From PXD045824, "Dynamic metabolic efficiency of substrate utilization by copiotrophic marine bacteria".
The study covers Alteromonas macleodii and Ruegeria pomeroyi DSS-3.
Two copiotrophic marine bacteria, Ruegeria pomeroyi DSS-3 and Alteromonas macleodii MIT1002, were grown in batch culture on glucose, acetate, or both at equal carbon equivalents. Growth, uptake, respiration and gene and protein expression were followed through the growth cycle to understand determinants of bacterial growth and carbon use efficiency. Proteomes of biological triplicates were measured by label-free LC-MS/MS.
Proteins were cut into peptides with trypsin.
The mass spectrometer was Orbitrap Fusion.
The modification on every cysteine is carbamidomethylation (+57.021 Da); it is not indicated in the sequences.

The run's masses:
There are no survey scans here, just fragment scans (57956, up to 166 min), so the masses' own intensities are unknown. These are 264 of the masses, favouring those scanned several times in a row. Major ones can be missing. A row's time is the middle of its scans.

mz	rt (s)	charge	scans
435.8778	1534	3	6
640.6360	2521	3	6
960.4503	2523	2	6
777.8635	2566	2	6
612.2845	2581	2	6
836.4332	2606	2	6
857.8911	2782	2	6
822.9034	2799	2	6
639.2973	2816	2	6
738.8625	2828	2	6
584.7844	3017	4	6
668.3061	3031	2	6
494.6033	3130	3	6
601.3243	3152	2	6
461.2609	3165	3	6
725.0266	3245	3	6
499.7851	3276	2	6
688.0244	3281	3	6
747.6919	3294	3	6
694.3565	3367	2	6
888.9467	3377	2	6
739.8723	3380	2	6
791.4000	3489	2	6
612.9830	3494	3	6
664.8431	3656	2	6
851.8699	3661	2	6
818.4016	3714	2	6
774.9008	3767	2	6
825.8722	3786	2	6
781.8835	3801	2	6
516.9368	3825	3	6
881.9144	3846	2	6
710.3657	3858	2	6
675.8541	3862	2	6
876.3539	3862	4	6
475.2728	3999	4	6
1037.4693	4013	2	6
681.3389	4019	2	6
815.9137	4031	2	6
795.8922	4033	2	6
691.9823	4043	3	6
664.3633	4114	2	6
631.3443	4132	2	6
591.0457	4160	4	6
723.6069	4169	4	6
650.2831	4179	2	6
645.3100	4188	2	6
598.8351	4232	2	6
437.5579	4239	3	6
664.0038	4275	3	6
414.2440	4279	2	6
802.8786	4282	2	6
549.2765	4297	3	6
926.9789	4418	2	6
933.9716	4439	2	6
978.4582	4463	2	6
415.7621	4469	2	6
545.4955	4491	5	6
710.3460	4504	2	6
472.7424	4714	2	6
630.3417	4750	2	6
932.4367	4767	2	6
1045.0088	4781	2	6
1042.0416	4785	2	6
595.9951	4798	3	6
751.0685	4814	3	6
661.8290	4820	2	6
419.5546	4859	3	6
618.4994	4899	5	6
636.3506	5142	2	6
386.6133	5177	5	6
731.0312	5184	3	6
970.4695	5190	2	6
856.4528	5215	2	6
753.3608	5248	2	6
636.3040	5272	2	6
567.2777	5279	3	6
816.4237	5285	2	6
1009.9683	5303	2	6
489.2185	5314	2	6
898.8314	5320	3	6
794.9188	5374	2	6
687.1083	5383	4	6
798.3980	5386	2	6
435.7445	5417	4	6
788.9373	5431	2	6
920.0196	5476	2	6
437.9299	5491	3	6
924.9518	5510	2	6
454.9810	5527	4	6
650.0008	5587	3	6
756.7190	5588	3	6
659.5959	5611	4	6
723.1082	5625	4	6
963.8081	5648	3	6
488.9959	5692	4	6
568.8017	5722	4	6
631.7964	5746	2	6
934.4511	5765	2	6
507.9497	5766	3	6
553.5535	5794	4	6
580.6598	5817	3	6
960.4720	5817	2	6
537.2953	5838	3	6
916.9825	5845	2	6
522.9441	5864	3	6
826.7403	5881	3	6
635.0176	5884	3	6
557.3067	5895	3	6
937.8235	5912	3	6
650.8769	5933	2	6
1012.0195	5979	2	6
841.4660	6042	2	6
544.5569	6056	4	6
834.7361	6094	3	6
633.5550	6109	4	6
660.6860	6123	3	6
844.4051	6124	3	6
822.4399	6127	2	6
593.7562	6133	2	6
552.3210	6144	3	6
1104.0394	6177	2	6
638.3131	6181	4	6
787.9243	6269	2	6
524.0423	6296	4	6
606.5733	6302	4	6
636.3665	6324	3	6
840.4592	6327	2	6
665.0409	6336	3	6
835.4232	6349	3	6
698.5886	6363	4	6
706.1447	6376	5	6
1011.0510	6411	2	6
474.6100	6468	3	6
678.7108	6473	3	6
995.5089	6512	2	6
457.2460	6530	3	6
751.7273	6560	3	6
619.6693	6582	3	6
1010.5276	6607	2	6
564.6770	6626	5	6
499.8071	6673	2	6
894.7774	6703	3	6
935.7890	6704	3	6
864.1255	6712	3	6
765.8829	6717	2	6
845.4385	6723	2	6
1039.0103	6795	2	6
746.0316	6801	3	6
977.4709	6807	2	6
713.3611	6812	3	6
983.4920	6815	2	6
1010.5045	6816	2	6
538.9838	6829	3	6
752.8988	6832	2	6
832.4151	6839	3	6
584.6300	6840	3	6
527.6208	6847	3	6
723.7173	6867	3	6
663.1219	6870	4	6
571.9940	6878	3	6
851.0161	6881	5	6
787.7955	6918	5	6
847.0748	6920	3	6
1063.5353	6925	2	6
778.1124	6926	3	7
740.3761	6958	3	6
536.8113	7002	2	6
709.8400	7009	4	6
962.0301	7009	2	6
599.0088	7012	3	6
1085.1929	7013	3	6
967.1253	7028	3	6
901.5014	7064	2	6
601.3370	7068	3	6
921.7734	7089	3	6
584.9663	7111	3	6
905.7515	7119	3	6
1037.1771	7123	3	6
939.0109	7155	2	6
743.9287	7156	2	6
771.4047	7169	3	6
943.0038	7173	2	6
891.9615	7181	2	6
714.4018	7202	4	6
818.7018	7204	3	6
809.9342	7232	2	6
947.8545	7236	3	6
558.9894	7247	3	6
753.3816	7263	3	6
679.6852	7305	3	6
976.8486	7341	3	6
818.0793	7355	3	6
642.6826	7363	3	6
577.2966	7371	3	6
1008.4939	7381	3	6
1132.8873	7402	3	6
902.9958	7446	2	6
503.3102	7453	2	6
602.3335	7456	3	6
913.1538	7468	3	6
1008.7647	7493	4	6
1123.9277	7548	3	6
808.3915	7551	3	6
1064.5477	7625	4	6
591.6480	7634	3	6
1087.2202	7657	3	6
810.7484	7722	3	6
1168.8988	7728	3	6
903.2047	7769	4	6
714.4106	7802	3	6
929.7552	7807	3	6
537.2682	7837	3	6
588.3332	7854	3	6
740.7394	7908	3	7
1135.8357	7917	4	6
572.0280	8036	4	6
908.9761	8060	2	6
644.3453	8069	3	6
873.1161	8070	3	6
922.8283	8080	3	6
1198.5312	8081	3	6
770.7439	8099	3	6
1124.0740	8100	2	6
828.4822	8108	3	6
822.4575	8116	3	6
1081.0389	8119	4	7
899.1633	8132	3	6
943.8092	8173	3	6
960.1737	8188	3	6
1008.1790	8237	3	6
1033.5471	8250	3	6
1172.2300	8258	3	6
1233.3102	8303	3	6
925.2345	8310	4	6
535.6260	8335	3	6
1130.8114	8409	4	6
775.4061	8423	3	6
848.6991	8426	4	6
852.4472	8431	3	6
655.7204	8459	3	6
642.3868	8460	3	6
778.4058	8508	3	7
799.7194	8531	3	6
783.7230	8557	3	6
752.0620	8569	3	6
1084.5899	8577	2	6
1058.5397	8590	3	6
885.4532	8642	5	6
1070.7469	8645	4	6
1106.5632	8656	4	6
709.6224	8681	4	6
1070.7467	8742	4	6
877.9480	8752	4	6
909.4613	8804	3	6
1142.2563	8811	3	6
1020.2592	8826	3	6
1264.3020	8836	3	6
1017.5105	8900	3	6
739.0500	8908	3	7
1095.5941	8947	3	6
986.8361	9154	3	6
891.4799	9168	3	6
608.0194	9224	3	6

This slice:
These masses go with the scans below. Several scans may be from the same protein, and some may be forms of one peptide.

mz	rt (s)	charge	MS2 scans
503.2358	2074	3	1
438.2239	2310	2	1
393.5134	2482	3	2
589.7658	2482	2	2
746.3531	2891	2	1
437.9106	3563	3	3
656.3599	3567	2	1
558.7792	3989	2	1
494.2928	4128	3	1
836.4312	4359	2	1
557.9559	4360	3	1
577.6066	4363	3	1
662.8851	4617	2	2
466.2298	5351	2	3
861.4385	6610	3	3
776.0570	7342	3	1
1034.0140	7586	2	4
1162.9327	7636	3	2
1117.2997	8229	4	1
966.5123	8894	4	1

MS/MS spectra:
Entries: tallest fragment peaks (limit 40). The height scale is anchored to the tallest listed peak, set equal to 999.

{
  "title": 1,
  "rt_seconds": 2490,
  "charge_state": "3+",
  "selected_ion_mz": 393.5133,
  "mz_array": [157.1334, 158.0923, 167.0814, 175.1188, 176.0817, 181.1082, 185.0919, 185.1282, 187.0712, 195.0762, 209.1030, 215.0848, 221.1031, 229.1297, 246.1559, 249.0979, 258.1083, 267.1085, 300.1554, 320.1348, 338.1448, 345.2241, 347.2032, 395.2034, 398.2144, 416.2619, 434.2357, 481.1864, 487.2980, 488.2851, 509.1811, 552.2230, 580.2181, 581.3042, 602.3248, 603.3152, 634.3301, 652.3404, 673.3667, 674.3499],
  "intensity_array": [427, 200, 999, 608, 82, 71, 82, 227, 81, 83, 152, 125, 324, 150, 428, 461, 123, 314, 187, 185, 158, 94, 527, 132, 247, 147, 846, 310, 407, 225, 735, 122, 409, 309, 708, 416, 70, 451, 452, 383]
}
Candidates, best first:
1. EMEHAFSTAR (high, 99%)
Explained peaks:
- 158.09: y1-NH3
- 175.12: y1
- 229.13: y2-NH3
- 246.16: y2
- 320.13: int EHA-H2O
- 338.14: int EHA
- 347.20: y3
- 395.20: y7^2+
- 434.24: y4
- 509.18: b4-H2O
- 580.22: b5-H2O
- 581.30: y5
- 634.33: y6-H2O
- 652.34: y6
Looks chimeric with: LADAALGR/2 at m/z 393.73, with b2 185.13, b3 300.16, y3 345.22, y4 416.26, y5 487.30, y6 602.32, y7 673.37

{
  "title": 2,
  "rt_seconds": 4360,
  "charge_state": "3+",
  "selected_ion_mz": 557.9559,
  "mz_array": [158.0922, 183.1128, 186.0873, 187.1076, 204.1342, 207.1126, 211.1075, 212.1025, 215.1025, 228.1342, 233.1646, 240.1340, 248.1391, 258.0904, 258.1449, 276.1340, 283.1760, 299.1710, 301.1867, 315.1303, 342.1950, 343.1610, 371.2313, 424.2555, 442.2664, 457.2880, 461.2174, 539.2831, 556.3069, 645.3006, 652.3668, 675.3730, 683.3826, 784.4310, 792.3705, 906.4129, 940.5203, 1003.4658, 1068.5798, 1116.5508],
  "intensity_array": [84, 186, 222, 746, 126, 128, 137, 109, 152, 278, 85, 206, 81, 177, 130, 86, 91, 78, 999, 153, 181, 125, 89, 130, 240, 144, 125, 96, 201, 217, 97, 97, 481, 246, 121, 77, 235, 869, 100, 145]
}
Candidates, best first:
1. INAEKLPNFSPCPGK (high, 99%)
Explained peaks:
- 158.09: int NA-CO
- 186.09: int NA
- 187.11: y2-NH3
- 204.13: y2
- 211.11: b2-NH3
- 212.10: int PN
- 228.13: b2
- 240.13: int EK-H2O
- 258.09: int PC
- 258.14: int EK
- 283.18: y3-H2O
- 299.17: b3
- 301.19: y3
- 315.13: int NAE
- 371.23: int EKL
- 442.27: int AEKL
- 461.22: y4
- 539.28: b5-NH3
- 556.31: b5
- 645.30: y6
- 652.37: b6-NH3
- 792.37: y7
- 906.41: y8
- 1003.47: y9
- 1116.55: y10
Looks chimeric with: DVQFIQGVTPEGRPK/3 at m/z 557.63, with b2 215.10, b3 343.16, y4 457.29, y6 683.38, y7 784.43, y9 940.52, y10 1068.58

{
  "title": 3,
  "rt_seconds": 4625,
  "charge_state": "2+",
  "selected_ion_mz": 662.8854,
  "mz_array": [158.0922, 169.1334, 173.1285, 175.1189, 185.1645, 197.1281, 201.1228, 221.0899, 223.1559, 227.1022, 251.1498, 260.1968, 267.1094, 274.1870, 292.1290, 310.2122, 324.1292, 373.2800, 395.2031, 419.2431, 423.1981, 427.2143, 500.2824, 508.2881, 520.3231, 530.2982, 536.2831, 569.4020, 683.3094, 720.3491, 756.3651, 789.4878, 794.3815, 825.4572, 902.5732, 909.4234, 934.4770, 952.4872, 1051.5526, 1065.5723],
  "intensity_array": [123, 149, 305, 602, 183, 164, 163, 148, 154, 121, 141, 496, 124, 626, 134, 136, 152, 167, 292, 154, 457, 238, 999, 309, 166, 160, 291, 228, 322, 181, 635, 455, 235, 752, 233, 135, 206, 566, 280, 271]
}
Candidates, best first:
1. VGEHIGYPVIIK (high, 99%)
Explained peaks:
- 260.20: y2
- 310.21: int PVI
- 324.13: int GEH
- 373.28: y3
- 395.20: a4
- 423.20: b4
- 427.21: b8^2+
- 508.29: a5
- 520.32: y9^2+
- 536.28: b5
- 569.40: y5
- 756.37: b7
- 789.49: y7
- 902.57: y8
- 934.48: b9-H2O
- 952.49: b9
- 1065.57: b10

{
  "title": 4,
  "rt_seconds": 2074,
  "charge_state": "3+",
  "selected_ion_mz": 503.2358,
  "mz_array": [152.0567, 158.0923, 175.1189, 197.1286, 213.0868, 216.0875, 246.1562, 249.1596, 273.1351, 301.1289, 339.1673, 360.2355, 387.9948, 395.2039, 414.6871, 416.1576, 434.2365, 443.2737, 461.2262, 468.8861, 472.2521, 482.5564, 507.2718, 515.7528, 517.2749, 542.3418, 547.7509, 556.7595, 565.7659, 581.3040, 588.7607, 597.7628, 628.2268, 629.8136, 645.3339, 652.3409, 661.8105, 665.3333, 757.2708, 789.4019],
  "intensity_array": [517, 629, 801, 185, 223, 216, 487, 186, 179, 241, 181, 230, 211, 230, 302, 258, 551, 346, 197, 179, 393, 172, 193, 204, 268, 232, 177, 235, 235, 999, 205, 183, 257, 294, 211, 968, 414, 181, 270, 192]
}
Against scan 1, this peptide measures about 329.17 Da heavier. Shared peaks include that scan's y1, y2, y4, y5, y6 and y7^2+.
Candidates, best first:
1. NAKEM[Oxidation]EHAFSTAR (high, 99%)
Explained peaks:
- 158.09: a2
- 175.12: y1
- 246.16: y2
- 395.20: y7^2+
- 434.24: y4
- 565.77: y10-CH4SO^2+
- 581.30: y5
- 588.76: y10-H2O^2+
- 597.76: y10^2+
- 629.81: y11-CH4SO^2+
- 652.34: y6
- 661.81: y11^2+
- 789.40: y7

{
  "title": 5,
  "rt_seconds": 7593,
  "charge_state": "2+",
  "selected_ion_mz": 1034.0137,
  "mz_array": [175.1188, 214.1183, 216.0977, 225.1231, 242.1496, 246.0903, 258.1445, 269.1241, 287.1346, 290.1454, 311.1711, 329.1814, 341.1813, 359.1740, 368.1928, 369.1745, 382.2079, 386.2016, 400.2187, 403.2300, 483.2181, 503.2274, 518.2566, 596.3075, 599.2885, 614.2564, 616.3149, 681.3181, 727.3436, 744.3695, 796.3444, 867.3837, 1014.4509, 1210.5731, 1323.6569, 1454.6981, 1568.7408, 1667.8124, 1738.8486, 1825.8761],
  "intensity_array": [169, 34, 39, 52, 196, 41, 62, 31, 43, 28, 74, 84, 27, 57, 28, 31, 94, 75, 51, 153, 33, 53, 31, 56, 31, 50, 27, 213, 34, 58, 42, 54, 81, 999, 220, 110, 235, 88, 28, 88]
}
Candidates, best first:
1. IQSAVNMLPVFADYDIDR (high, 99%)
Explained peaks:
- 175.12: y1
- 214.12: int VN
- 216.10: int QS
- 225.12: b2-NH3
- 242.15: b2
- 246.09: int NM
- 258.14: int SAV
- 269.12: int QSA-H2O
- 287.13: int QSA
- 290.15: y2
- 311.17: b3-H2O
- 329.18: b3
- 359.17: int NML
- 382.21: b4-H2O
- 386.20: y3-NH3
- 400.22: b4
- 403.23: y3
- 518.26: y4
- 596.31: b6-NH3
- 681.32: y5
- 727.34: b7-NH3
- 744.37: b7
- 796.34: y6
- 867.38: y7
- 1014.45: y8
- 1210.57: y10
- 1323.66: y11
- 1454.70: y12
- 1568.74: y13
- 1667.81: y14
- 1738.85: y15
- 1825.88: y16

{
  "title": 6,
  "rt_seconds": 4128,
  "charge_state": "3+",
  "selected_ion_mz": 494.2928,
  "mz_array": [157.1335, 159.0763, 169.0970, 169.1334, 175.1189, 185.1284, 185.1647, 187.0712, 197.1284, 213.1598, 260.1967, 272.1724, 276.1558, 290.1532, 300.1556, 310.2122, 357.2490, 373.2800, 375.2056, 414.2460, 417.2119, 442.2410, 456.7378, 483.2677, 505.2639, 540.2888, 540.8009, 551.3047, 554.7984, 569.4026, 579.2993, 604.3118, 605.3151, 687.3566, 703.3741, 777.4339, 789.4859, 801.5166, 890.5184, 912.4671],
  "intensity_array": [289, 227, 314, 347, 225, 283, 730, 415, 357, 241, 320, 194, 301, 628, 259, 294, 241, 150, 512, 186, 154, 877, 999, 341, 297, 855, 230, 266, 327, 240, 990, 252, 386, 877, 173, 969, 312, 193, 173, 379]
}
Against scan 3, the neutral mass is about 156.10 Da heavier. The peaks in common include that scan's y2, y3, y5 and y7. Shifted by that mass, divided by the ion's charge: scan 3's b4 to 579.30 (b5 here), b7 to 912.47 (b8 here), b8^2+ to 505.26 (b9^2+ here).
Candidates, best first:
1. RVGEHIGYPVIIK (high, 99%)
Explained peaks:
- 260.20: y2
- 290.15: b5^2+
- 310.21: int PVI
- 373.28: y3
- 375.21: b7^2+
- 414.25: a4
- 417.21: int GYPV
- 442.24: b4
- 456.74: b8^2+
- 505.26: b9^2+
- 551.30: a5
- 554.80: b10^2+
- 569.40: y5
- 579.30: b5
- 789.49: y7
- 912.47: b8

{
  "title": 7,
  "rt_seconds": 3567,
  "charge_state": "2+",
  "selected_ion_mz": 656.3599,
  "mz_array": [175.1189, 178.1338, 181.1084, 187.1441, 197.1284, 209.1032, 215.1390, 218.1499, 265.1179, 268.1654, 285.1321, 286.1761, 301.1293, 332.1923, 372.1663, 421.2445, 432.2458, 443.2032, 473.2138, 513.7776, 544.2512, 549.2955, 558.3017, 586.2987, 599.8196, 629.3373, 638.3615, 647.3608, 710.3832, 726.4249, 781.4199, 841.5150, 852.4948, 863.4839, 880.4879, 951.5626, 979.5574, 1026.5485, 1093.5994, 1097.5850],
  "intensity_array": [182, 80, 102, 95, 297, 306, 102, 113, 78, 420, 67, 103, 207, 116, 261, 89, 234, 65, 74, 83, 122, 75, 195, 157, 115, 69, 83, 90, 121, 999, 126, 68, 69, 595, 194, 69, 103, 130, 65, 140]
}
Candidates, best first:
1. ITAYHAPGGLGVR (high, 99%)
Explained peaks:
- 175.12: y1
- 181.11: int HA-CO
- 187.14: a2
- 197.13: b2-H2O
- 209.10: int HA
- 215.14: b2
- 268.17: b3-H2O
- 286.18: b3
- 301.13: int YH
- 372.17: int AYH
- 432.25: y9^2+
- 443.20: int AYHA
- 473.21: int TAYH
- 513.78: y10^2+
- 549.30: y11^2+
- 558.30: a5
- 586.30: b5
- 599.82: y12^2+
- 638.36: y7-NH3
- 647.36: parent-H2O^2+
- 726.42: y8
- 863.48: y9
- 1026.55: y10
- 1097.59: y11
Looks chimeric with: RPVLEDAVVNAK/2 at m/z 655.87, with y2 218.15, y3 332.19, b6 710.38, b7 781.42, b8 880.49, b9 979.56, b10 1093.60

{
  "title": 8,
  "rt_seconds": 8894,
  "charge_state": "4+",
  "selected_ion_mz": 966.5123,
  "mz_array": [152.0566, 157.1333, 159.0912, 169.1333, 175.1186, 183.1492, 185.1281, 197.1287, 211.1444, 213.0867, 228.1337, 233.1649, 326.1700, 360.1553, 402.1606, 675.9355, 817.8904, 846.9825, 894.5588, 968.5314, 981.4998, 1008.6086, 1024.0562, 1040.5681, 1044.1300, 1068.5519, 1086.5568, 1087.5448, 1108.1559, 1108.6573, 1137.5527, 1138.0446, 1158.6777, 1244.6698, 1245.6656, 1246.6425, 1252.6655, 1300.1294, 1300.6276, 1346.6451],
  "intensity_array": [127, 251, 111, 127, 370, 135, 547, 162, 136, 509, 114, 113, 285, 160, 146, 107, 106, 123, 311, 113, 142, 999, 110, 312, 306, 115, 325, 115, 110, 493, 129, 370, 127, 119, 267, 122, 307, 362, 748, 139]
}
Candidates, best first: not identified

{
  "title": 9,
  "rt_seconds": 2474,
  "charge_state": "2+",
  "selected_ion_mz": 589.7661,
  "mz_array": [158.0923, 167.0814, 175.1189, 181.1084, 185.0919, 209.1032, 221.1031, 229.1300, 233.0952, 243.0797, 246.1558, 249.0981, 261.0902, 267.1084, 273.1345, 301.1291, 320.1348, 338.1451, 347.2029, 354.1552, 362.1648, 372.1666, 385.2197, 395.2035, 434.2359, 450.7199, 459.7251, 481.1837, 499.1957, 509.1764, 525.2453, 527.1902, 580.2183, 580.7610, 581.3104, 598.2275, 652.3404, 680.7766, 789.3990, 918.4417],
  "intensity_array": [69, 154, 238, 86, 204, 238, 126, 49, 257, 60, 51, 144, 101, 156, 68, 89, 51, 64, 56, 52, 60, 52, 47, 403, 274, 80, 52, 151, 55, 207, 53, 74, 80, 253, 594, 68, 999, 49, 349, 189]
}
The same neutral mass as scan 1, in a different charge state and at about the same time. Recurring here: scan 1's y1, y2, y3, y4, y6 and y7^2+.
Candidates, best first:
1. EMEHAFSTAR (high, 99%)
Explained peaks:
- 158.09: y1-NH3
- 175.12: y1
- 181.11: int HA-CO
- 209.10: int HA
- 229.13: y2-NH3
- 233.10: a2
- 243.08: b2-H2O
- 246.16: y2
- 249.10: int EH-H2O
- 261.09: b2
- 267.11: int EH
- 320.13: int EHA-H2O
- 338.15: int EHA
- 347.20: y3
- 395.20: y7^2+
- 434.24: y4
- 450.72: y8-H2O^2+
- 459.73: y8^2+
- 499.20: a4
- 509.18: b4-H2O
- 525.25: y9^2+
- 527.19: b4
- 580.22: b5-H2O
- 580.76: parent-H2O^2+
- 598.23: b5
- 652.34: y6
- 789.40: y7
- 918.44: y8

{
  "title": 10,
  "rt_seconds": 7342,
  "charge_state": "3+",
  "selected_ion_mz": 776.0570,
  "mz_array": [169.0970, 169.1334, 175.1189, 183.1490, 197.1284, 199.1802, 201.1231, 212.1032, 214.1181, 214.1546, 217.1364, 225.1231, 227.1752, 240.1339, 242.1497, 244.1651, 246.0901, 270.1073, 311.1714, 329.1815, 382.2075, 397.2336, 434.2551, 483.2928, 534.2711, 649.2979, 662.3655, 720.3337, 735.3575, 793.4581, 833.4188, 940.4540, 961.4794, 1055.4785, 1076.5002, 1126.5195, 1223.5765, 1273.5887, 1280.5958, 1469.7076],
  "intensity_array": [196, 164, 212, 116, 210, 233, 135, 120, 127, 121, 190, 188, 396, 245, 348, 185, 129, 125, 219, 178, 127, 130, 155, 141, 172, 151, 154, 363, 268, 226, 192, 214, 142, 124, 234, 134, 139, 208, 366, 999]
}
Relative to scan 5, this peptide measures about 259.14 Da heavier. Recurring here: scan 5's b2 and b3. Shifted by that mass: scan 5's y1 to 434.26 (y3 here), y3 to 662.37 (y5 here), y5 to 940.45 (y7 here), y6 to 1055.48 (y8 here), y7 to 1126.52 (y9 here).
Candidates, best first:
1. IQSAVNMLPVFADYDIDRMK (fairly high, 90%)
Explained peaks:
- 169.13: int PV-CO
- 197.13: int PV
- 214.12: int VN
- 214.15: a2
- 225.12: b2-NH3
- 242.15: b2
- 246.09: int NM
- 311.17: b3-H2O
- 329.18: b3
- 382.21: b4-H2O
- 434.26: y3
- 662.37: y5
- 735.36: y12^2+
- 940.45: y7
- 1055.48: y8
- 1126.52: y9
- 1273.59: y10
- 1469.71: y12

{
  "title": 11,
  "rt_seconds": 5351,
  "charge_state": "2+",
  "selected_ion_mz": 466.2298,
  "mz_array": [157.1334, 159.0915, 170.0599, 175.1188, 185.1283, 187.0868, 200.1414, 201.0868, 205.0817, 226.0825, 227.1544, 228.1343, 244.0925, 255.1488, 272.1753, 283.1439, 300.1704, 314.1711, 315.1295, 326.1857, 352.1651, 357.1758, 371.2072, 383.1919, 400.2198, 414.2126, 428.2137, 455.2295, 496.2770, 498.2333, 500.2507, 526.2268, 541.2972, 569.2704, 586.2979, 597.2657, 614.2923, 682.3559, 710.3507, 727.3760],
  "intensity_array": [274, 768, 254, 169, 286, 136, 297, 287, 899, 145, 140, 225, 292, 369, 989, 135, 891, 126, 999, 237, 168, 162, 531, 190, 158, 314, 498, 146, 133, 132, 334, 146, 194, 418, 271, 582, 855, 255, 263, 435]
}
Candidates, best first:
1. WLAENLAD (high, 99%)
Explained peaks:
- 157.13: int LA-CO
- 159.09: immonium W
- 185.13: int LA
- 201.09: int AE
- 205.08: y2
- 226.08: int EN-H2O
- 228.13: int NL
- 244.09: int EN
- 272.18: a2
- 300.17: b2
- 314.17: int LAE
- 315.13: int AEN
- 357.18: int ENL
- 371.21: b3
- 428.21: int LAEN
- 500.25: b4
- 586.30: a5
- 597.27: b5-NH3
- 614.29: b5
- 710.35: b6-NH3
- 727.38: b6

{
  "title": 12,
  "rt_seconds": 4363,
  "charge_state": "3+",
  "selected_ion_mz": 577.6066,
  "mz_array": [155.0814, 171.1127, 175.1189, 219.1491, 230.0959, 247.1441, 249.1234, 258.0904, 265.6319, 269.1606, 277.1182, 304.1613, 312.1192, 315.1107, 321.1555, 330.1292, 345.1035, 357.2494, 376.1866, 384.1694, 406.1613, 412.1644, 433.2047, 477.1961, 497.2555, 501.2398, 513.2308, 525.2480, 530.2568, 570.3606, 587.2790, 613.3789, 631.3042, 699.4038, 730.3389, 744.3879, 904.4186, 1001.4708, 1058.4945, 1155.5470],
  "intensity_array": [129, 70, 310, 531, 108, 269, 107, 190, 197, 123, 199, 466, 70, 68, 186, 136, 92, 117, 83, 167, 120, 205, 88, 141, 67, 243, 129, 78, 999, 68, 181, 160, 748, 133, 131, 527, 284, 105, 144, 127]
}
Candidates, best first:
1. VFEEAPGPCITPEER (high, 99%)
Explained peaks:
- 155.08: int PG
- 175.12: y1
- 219.15: a2
- 230.10: int PC-CO
- 247.14: b2
- 249.12: int FE-CO
- 258.09: int PC
- 265.63: y4^2+
- 277.12: int FE
- 304.16: y2
- 312.12: int EEA-H2O
- 315.11: int GPC
- 330.13: int EEA
- 376.19: b3
- 406.16: int FEE
- 412.16: int PGPC
- 433.20: y3
- 477.20: int FEEA
- 501.24: y8^2+
- 513.23: y4-NH3
- 525.25: int PGPCI
- 530.26: y4
- 631.30: y5
- 730.34: b7
- 744.39: y6
- 904.42: y7
- 1001.47: y8
- 1058.49: y9
- 1155.55: y10

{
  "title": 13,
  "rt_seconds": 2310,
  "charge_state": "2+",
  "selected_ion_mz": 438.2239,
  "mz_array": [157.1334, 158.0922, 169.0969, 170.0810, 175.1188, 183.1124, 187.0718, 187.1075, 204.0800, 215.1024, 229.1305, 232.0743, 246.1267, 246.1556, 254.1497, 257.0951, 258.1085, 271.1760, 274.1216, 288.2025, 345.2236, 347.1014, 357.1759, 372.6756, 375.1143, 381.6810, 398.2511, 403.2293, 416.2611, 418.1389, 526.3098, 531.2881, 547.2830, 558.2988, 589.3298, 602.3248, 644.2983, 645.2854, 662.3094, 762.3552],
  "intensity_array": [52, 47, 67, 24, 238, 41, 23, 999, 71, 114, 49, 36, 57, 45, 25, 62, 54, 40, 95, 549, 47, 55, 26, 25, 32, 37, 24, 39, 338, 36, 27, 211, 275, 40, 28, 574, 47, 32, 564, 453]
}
Candidates, best first:
1. ICADAVAR (high, 99%)
Explained peaks:
- 158.09: y1-NH3
- 175.12: y1
- 229.13: y2-NH3
- 246.13: a2
- 246.16: y2
- 258.11: int ADA
- 274.12: b2
- 345.22: y3
- 347.10: int CAD
- 357.18: int ADAV
- 372.68: y7-H2O^2+
- 381.68: y7^2+
- 398.25: y4-H2O
- 416.26: y4
- 418.14: int CADA
- 531.29: y5
- 602.32: y6
- 762.36: y7

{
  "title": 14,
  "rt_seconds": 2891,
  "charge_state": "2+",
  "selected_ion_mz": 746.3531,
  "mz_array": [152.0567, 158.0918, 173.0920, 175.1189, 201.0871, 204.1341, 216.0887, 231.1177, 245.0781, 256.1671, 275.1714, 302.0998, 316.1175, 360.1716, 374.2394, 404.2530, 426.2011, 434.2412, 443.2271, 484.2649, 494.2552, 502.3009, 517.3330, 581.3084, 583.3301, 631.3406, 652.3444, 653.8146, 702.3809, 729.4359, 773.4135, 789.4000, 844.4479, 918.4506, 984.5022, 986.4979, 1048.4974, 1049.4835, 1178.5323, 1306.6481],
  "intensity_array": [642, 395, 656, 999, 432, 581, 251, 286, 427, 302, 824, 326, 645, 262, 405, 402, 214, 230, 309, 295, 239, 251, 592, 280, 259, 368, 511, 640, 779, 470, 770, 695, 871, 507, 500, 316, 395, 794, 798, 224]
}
Relative to scan 4, this peptide measures about 15.99 Da lighter. The peaks in common include that scan's y1, y4, y5, y6 and y7. Moved by the same mass, divided by the ion's charge: that scan's y11^2+ to 653.81.
Candidates, best first:
1. NAKEMEHAFSTAR (high, 99%)
Explained peaks:
- 158.09: a2
- 175.12: y1
- 426.20: b4-NH3
- 434.24: y4
- 443.23: b4
- 581.31: y5
- 652.34: y6
- 653.81: y11^2+
- 789.40: y7
- 918.45: y8
- 1049.48: y9
- 1178.53: y10
Looks chimeric with: AEDEGM[Oxidation]AAAEQVAGK/2 at m/z 746.83, with b2 201.09, y2 204.13, y3 275.17, b3 316.12, y4 374.24, y5 502.30, y6 631.34, y7 702.38, y8 773.41

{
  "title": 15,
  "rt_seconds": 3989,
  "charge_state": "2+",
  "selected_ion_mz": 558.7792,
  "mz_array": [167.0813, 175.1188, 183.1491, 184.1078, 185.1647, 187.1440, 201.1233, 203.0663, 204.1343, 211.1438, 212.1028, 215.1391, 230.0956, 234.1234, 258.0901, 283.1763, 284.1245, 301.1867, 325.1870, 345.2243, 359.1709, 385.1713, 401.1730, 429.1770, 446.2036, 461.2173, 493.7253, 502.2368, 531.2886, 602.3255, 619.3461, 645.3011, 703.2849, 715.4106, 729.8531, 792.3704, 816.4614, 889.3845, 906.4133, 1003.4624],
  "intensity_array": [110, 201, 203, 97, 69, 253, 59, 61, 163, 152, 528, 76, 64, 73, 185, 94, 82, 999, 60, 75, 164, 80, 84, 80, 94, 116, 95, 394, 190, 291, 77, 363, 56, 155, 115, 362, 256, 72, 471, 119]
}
Compared with scan 2, the neutral mass is about 555.30 Da lighter. The peaks in common include that scan's y2, y3, y4, y6, y7, y8 and y9.
Candidates, best first:
1. LPNFSPCPGK (high, 99%)
Explained peaks:
- 183.15: a2
- 184.11: int PN-CO
- 204.13: y2
- 211.14: b2
- 212.10: int PN
- 230.10: int PC-CO
- 258.09: int PC
- 283.18: y3-H2O
- 301.19: y3
- 325.19: b3
- 359.17: int PNF
- 446.20: int PNFS
- 461.22: y4
- 493.73: y9-NH3^2+
- 502.24: y9^2+
- 645.30: y6
- 703.28: int PNFSPC
- 792.37: y7
- 889.38: y8-NH3
- 906.41: y8
- 1003.46: y9

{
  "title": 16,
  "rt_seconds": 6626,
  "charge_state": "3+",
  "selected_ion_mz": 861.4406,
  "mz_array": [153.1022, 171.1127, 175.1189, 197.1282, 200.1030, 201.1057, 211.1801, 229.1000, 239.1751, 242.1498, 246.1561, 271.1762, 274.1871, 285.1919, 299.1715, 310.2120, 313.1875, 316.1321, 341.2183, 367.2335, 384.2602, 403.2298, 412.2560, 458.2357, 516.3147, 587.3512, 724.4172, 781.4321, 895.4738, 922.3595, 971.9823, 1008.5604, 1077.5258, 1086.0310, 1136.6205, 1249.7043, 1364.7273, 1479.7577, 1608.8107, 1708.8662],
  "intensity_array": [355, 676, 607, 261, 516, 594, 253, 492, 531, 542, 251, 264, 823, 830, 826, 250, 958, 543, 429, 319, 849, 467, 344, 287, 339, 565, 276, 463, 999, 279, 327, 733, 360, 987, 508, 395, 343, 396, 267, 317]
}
Candidates, best first:
1. VAAGLPMSFTQDDLQINGHAIEVR (high, 99%)
Explained peaks:
- 153.10: b2-H2O
- 171.11: b2
- 175.12: y1
- 200.10: int AAG
- 201.11: int PM-CO
- 229.10: int PM
- 242.15: b3
- 271.18: a4
- 274.19: y2
- 299.17: b4
- 313.19: int AAGL
- 316.13: int PMS
- 384.26: a5
- 403.23: y3
- 412.26: b5
- 516.31: y4
- 587.35: y5
- 724.42: y6
- 781.43: y7
- 895.47: y8
- 971.98: y17^2+
- 1008.56: y9
- 1077.53: y19-NH3^2+
- 1086.03: y19^2+
- 1136.62: y10
- 1249.70: y11
- 1364.73: y12
- 1479.76: y13
- 1708.87: y15

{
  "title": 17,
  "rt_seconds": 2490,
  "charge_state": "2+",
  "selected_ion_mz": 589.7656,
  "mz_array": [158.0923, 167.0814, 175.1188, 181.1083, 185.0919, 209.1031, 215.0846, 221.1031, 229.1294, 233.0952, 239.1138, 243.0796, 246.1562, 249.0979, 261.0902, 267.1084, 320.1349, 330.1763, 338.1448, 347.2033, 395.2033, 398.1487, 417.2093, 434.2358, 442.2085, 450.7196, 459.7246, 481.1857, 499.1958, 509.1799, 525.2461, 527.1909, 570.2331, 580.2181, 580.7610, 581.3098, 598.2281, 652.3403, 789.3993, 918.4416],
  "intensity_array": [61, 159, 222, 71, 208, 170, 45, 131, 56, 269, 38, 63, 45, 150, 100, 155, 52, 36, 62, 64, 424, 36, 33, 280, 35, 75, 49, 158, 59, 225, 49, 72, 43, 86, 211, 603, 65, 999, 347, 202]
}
Same precursor as scan 9 and at about the same time. The peaks in common include scan 9's y3, y4, y6, y7, y7^2+, y8, y8^2+ and y9^2+.
Candidates, best first:
1. EMEHAFSTAR (high, 99%)
Explained peaks:
- 158.09: y1-NH3
- 175.12: y1
- 181.11: int HA-CO
- 209.10: int HA
- 229.13: y2-NH3
- 233.10: a2
- 239.11: int EH-CO
- 243.08: b2-H2O
- 246.16: y2
- 249.10: int EH-H2O
- 261.09: b2
- 267.11: int EH
- 320.13: int EHA-H2O
- 330.18: y3-NH3
- 338.14: int EHA
- 347.20: y3
- 395.20: y7^2+
- 398.15: int MEH
- 417.21: y4-NH3
- 434.24: y4
- 450.72: y8-H2O^2+
- 459.72: y8^2+
- 499.20: a4
- 509.18: b4-H2O
- 525.25: y9^2+
- 527.19: b4
- 570.23: a5
- 580.22: b5-H2O
- 580.76: parent-H2O^2+
- 598.23: b5
- 652.34: y6
- 789.40: y7
- 918.44: y8

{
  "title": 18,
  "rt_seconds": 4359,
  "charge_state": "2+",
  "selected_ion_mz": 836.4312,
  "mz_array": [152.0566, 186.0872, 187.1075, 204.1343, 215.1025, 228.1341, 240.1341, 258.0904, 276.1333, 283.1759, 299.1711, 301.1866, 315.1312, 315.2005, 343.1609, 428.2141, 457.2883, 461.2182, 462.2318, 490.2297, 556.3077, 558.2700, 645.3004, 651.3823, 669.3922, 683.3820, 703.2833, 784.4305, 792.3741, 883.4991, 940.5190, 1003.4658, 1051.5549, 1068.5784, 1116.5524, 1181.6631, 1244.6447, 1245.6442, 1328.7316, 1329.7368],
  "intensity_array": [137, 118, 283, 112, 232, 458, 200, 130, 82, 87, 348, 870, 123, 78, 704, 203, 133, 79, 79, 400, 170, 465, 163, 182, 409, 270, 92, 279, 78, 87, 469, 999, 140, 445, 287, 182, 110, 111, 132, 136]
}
Same neutral mass as scan 2, at another charge and at about the same time. Shared peaks include that scan's b5, y2, y3, y4, y6, y7, y9 and y10.
Candidates, best first:
1. INAEKLPNFSPCPGK (high, 99%)
Explained peaks:
- 186.09: int NA
- 187.11: y2-NH3
- 204.13: y2
- 228.13: b2
- 258.09: int PC
- 283.18: y3-H2O
- 299.17: b3
- 301.19: y3
- 315.13: int NAE
- 428.21: b4
- 461.22: y4
- 556.31: b5
- 558.27: y5
- 645.30: y6
- 651.38: b6-H2O
- 669.39: b6
- 703.28: int PNFSPC
- 792.37: y7
- 1003.47: y9
- 1116.55: y10
- 1244.64: y11
- 1245.64: y11 M+1
Looks chimeric with: DVQFIQGVTPEGRPK/2 at m/z 835.95, with b2 215.10, b3 343.16, y4 457.29, b4 490.23, y6 683.38, y7 784.43, y8 883.50, y9 940.52, y10 1068.58, y11 1181.66, y12 1328.73

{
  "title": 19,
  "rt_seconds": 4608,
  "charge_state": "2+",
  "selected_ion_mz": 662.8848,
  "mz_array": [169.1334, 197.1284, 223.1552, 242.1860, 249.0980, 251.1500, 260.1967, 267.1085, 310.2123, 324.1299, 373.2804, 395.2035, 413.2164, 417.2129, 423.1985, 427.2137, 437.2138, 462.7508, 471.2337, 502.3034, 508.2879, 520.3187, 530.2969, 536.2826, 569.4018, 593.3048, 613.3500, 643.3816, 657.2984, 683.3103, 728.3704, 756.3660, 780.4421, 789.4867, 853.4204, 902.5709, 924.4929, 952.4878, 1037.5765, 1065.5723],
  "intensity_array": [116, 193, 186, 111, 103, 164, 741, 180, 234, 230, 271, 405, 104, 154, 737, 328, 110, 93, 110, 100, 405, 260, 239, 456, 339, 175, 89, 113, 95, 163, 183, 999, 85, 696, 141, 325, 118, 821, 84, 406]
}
The same precursor as scan 3 and at about the same time. The peaks in common include that scan's b9, b10, y2, y3, y5, y7, y8 and y9^2+.
Candidates, best first:
1. VGEHIGYPVIIK (high, 99%)
Explained peaks:
- 169.13: int PV-CO
- 197.13: int PV
- 223.16: int HI-CO
- 242.19: y2-H2O
- 249.10: int EH-H2O
- 251.15: int HI
- 260.20: y2
- 267.11: int EH
- 310.21: int PVI
- 324.13: int GEH
- 373.28: y3
- 395.20: a4
- 417.21: int GYPV
- 423.20: b4
- 427.21: b8^2+
- 437.21: int GEHI
- 471.23: int HIGY
- 508.29: a5
- 520.32: y9^2+
- 536.28: b5
- 569.40: y5
- 593.30: b6
- 613.35: y11^2+
- 728.37: a7
- 756.37: b7
- 789.49: y7
- 853.42: b8
- 902.57: y8
- 924.49: a9
- 952.49: b9
- 1037.58: a10
- 1065.57: b10

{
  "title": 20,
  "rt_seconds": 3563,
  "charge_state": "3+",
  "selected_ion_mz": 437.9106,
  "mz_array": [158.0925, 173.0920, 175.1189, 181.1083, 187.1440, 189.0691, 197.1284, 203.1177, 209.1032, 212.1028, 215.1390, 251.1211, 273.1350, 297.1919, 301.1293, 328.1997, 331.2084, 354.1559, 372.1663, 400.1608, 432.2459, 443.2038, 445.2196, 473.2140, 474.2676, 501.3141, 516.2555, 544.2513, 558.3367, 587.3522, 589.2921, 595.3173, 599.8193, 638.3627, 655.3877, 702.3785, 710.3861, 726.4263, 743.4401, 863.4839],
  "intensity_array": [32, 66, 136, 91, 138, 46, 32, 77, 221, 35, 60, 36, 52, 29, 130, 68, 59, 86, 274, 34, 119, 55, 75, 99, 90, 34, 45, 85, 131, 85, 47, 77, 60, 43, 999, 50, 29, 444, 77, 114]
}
The same neutral mass as scan 7, at another charge and at about the same time. Shared peaks include scan 7's b2, y1, y8, y9, y9^2+ and y12^2+.
Candidates, best first:
1. ITAYHAPGGLGVR (high, 99%)
Explained peaks:
- 158.09: y1-NH3
- 173.09: int TA
- 175.12: y1
- 181.11: int HA-CO
- 187.14: a2
- 197.13: b2-H2O
- 209.10: int HA
- 212.10: int PGG
- 215.14: b2
- 273.14: int YH-CO
- 301.13: int YH
- 328.20: y7^2+
- 331.21: y3
- 372.17: int AYH
- 432.25: y9^2+
- 443.20: int AYHA
- 473.21: int TAYH
- 501.31: y5
- 558.34: y6
- 599.82: y12^2+
- 638.36: y7-NH3
- 655.39: y7
- 726.43: y8
- 863.48: y9

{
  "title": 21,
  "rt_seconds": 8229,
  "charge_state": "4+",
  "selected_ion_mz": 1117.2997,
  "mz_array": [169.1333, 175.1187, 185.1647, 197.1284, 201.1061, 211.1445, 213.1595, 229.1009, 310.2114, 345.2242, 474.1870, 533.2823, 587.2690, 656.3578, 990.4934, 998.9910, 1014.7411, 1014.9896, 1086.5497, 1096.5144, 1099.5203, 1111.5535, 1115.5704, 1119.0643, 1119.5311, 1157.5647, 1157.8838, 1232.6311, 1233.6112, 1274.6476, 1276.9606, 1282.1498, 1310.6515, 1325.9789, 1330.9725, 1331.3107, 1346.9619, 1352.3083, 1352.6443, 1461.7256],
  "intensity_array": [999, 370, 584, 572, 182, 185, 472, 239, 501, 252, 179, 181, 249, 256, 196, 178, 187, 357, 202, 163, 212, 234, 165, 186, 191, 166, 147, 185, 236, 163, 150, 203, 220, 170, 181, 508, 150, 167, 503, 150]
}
Candidates, best first: unidentified

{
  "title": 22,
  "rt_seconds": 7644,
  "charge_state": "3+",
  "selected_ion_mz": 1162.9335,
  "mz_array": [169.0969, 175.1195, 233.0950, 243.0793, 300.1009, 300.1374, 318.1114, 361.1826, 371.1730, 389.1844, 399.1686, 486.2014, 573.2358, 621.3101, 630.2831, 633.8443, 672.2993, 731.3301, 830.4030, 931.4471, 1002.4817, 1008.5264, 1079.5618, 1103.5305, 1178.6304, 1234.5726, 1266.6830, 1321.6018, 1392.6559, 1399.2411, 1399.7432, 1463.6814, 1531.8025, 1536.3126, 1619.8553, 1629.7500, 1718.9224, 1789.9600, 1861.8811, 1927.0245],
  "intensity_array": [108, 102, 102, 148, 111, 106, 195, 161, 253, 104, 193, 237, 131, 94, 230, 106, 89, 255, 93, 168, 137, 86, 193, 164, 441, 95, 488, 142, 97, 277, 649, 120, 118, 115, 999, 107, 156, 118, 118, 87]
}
Candidates, best first:
1. EMGVSSVPTFIVANQHAVPGAQPPELWEQVIR (fairly high, 90%)
Explained peaks:
- 175.12: y1
- 233.10: a2
- 243.08: b2-H2O
- 300.10: b3-H2O
- 318.11: b3
- 399.17: b4-H2O
- 486.20: b5-H2O
- 573.24: b6-H2O
- 633.84: y10^2+
- 672.30: b7-H2O
- 1266.68: y10
- 1399.24: y25^2+
- 1399.74: y25^2+ M+1
- 1619.86: y14
- 1718.92: y15
- 1789.96: y16
- 1927.02: y17

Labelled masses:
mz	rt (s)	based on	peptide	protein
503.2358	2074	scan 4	NAKEM[Oxidation]EHAFSTAR	accC
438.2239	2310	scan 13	ICADAVAR	accC
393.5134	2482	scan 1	EMEHAFSTAR	accC
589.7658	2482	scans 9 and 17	EMEHAFSTAR	accC
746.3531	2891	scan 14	NAKEMEHAFSTAR	accC
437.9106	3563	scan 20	ITAYHAPGGLGVR	accC
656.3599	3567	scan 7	ITAYHAPGGLGVR	accC
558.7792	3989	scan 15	LPNFSPCPGK	accC
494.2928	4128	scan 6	RVGEHIGYPVIIK	accC
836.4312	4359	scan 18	INAEKLPNFSPCPGK	accC
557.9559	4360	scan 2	INAEKLPNFSPCPGK	accC
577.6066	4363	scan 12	VFEEAPGPCITPEER	accC
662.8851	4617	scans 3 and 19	VGEHIGYPVIIK	accC
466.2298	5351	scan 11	WLAENLAD	accC
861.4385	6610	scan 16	VAAGLPMSFTQDDLQINGHAIEVR	accC
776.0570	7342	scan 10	IQSAVNMLPVFADYDIDRMK	Co-chaperone DjlA N-terminal domain-containing protein (Q5LW90)
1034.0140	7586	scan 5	IQSAVNMLPVFADYDIDR	Co-chaperone DjlA N-terminal domain-containing protein (Q5LW90)
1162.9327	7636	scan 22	EMGVSSVPTFIVANQHAVPGAQPPELWEQVIR	DSBA-like thioredoxin family protein (Q5LRQ5)
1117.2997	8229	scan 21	unlabelled	-
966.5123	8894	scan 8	unlabelled	-

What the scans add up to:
- Scans 1, 2, 3, 4, 6, 7, 9, 11, 12, 13, 14, 15, 16, 17, 18, 19 and 20: 11 peptides of Biotin carboxylase (accC, Q5LUP3). These scans cover residues 146-158, 173-185, 238-252, 258-265, 314-365 and 442-449 of its 449 residues.
- Scans 5 and 10: 2 peptides of Co-chaperone DjlA N-terminal domain-containing protein (SPO0452, Q5LW90). These scans cover residues 37-56 of its 140 residues.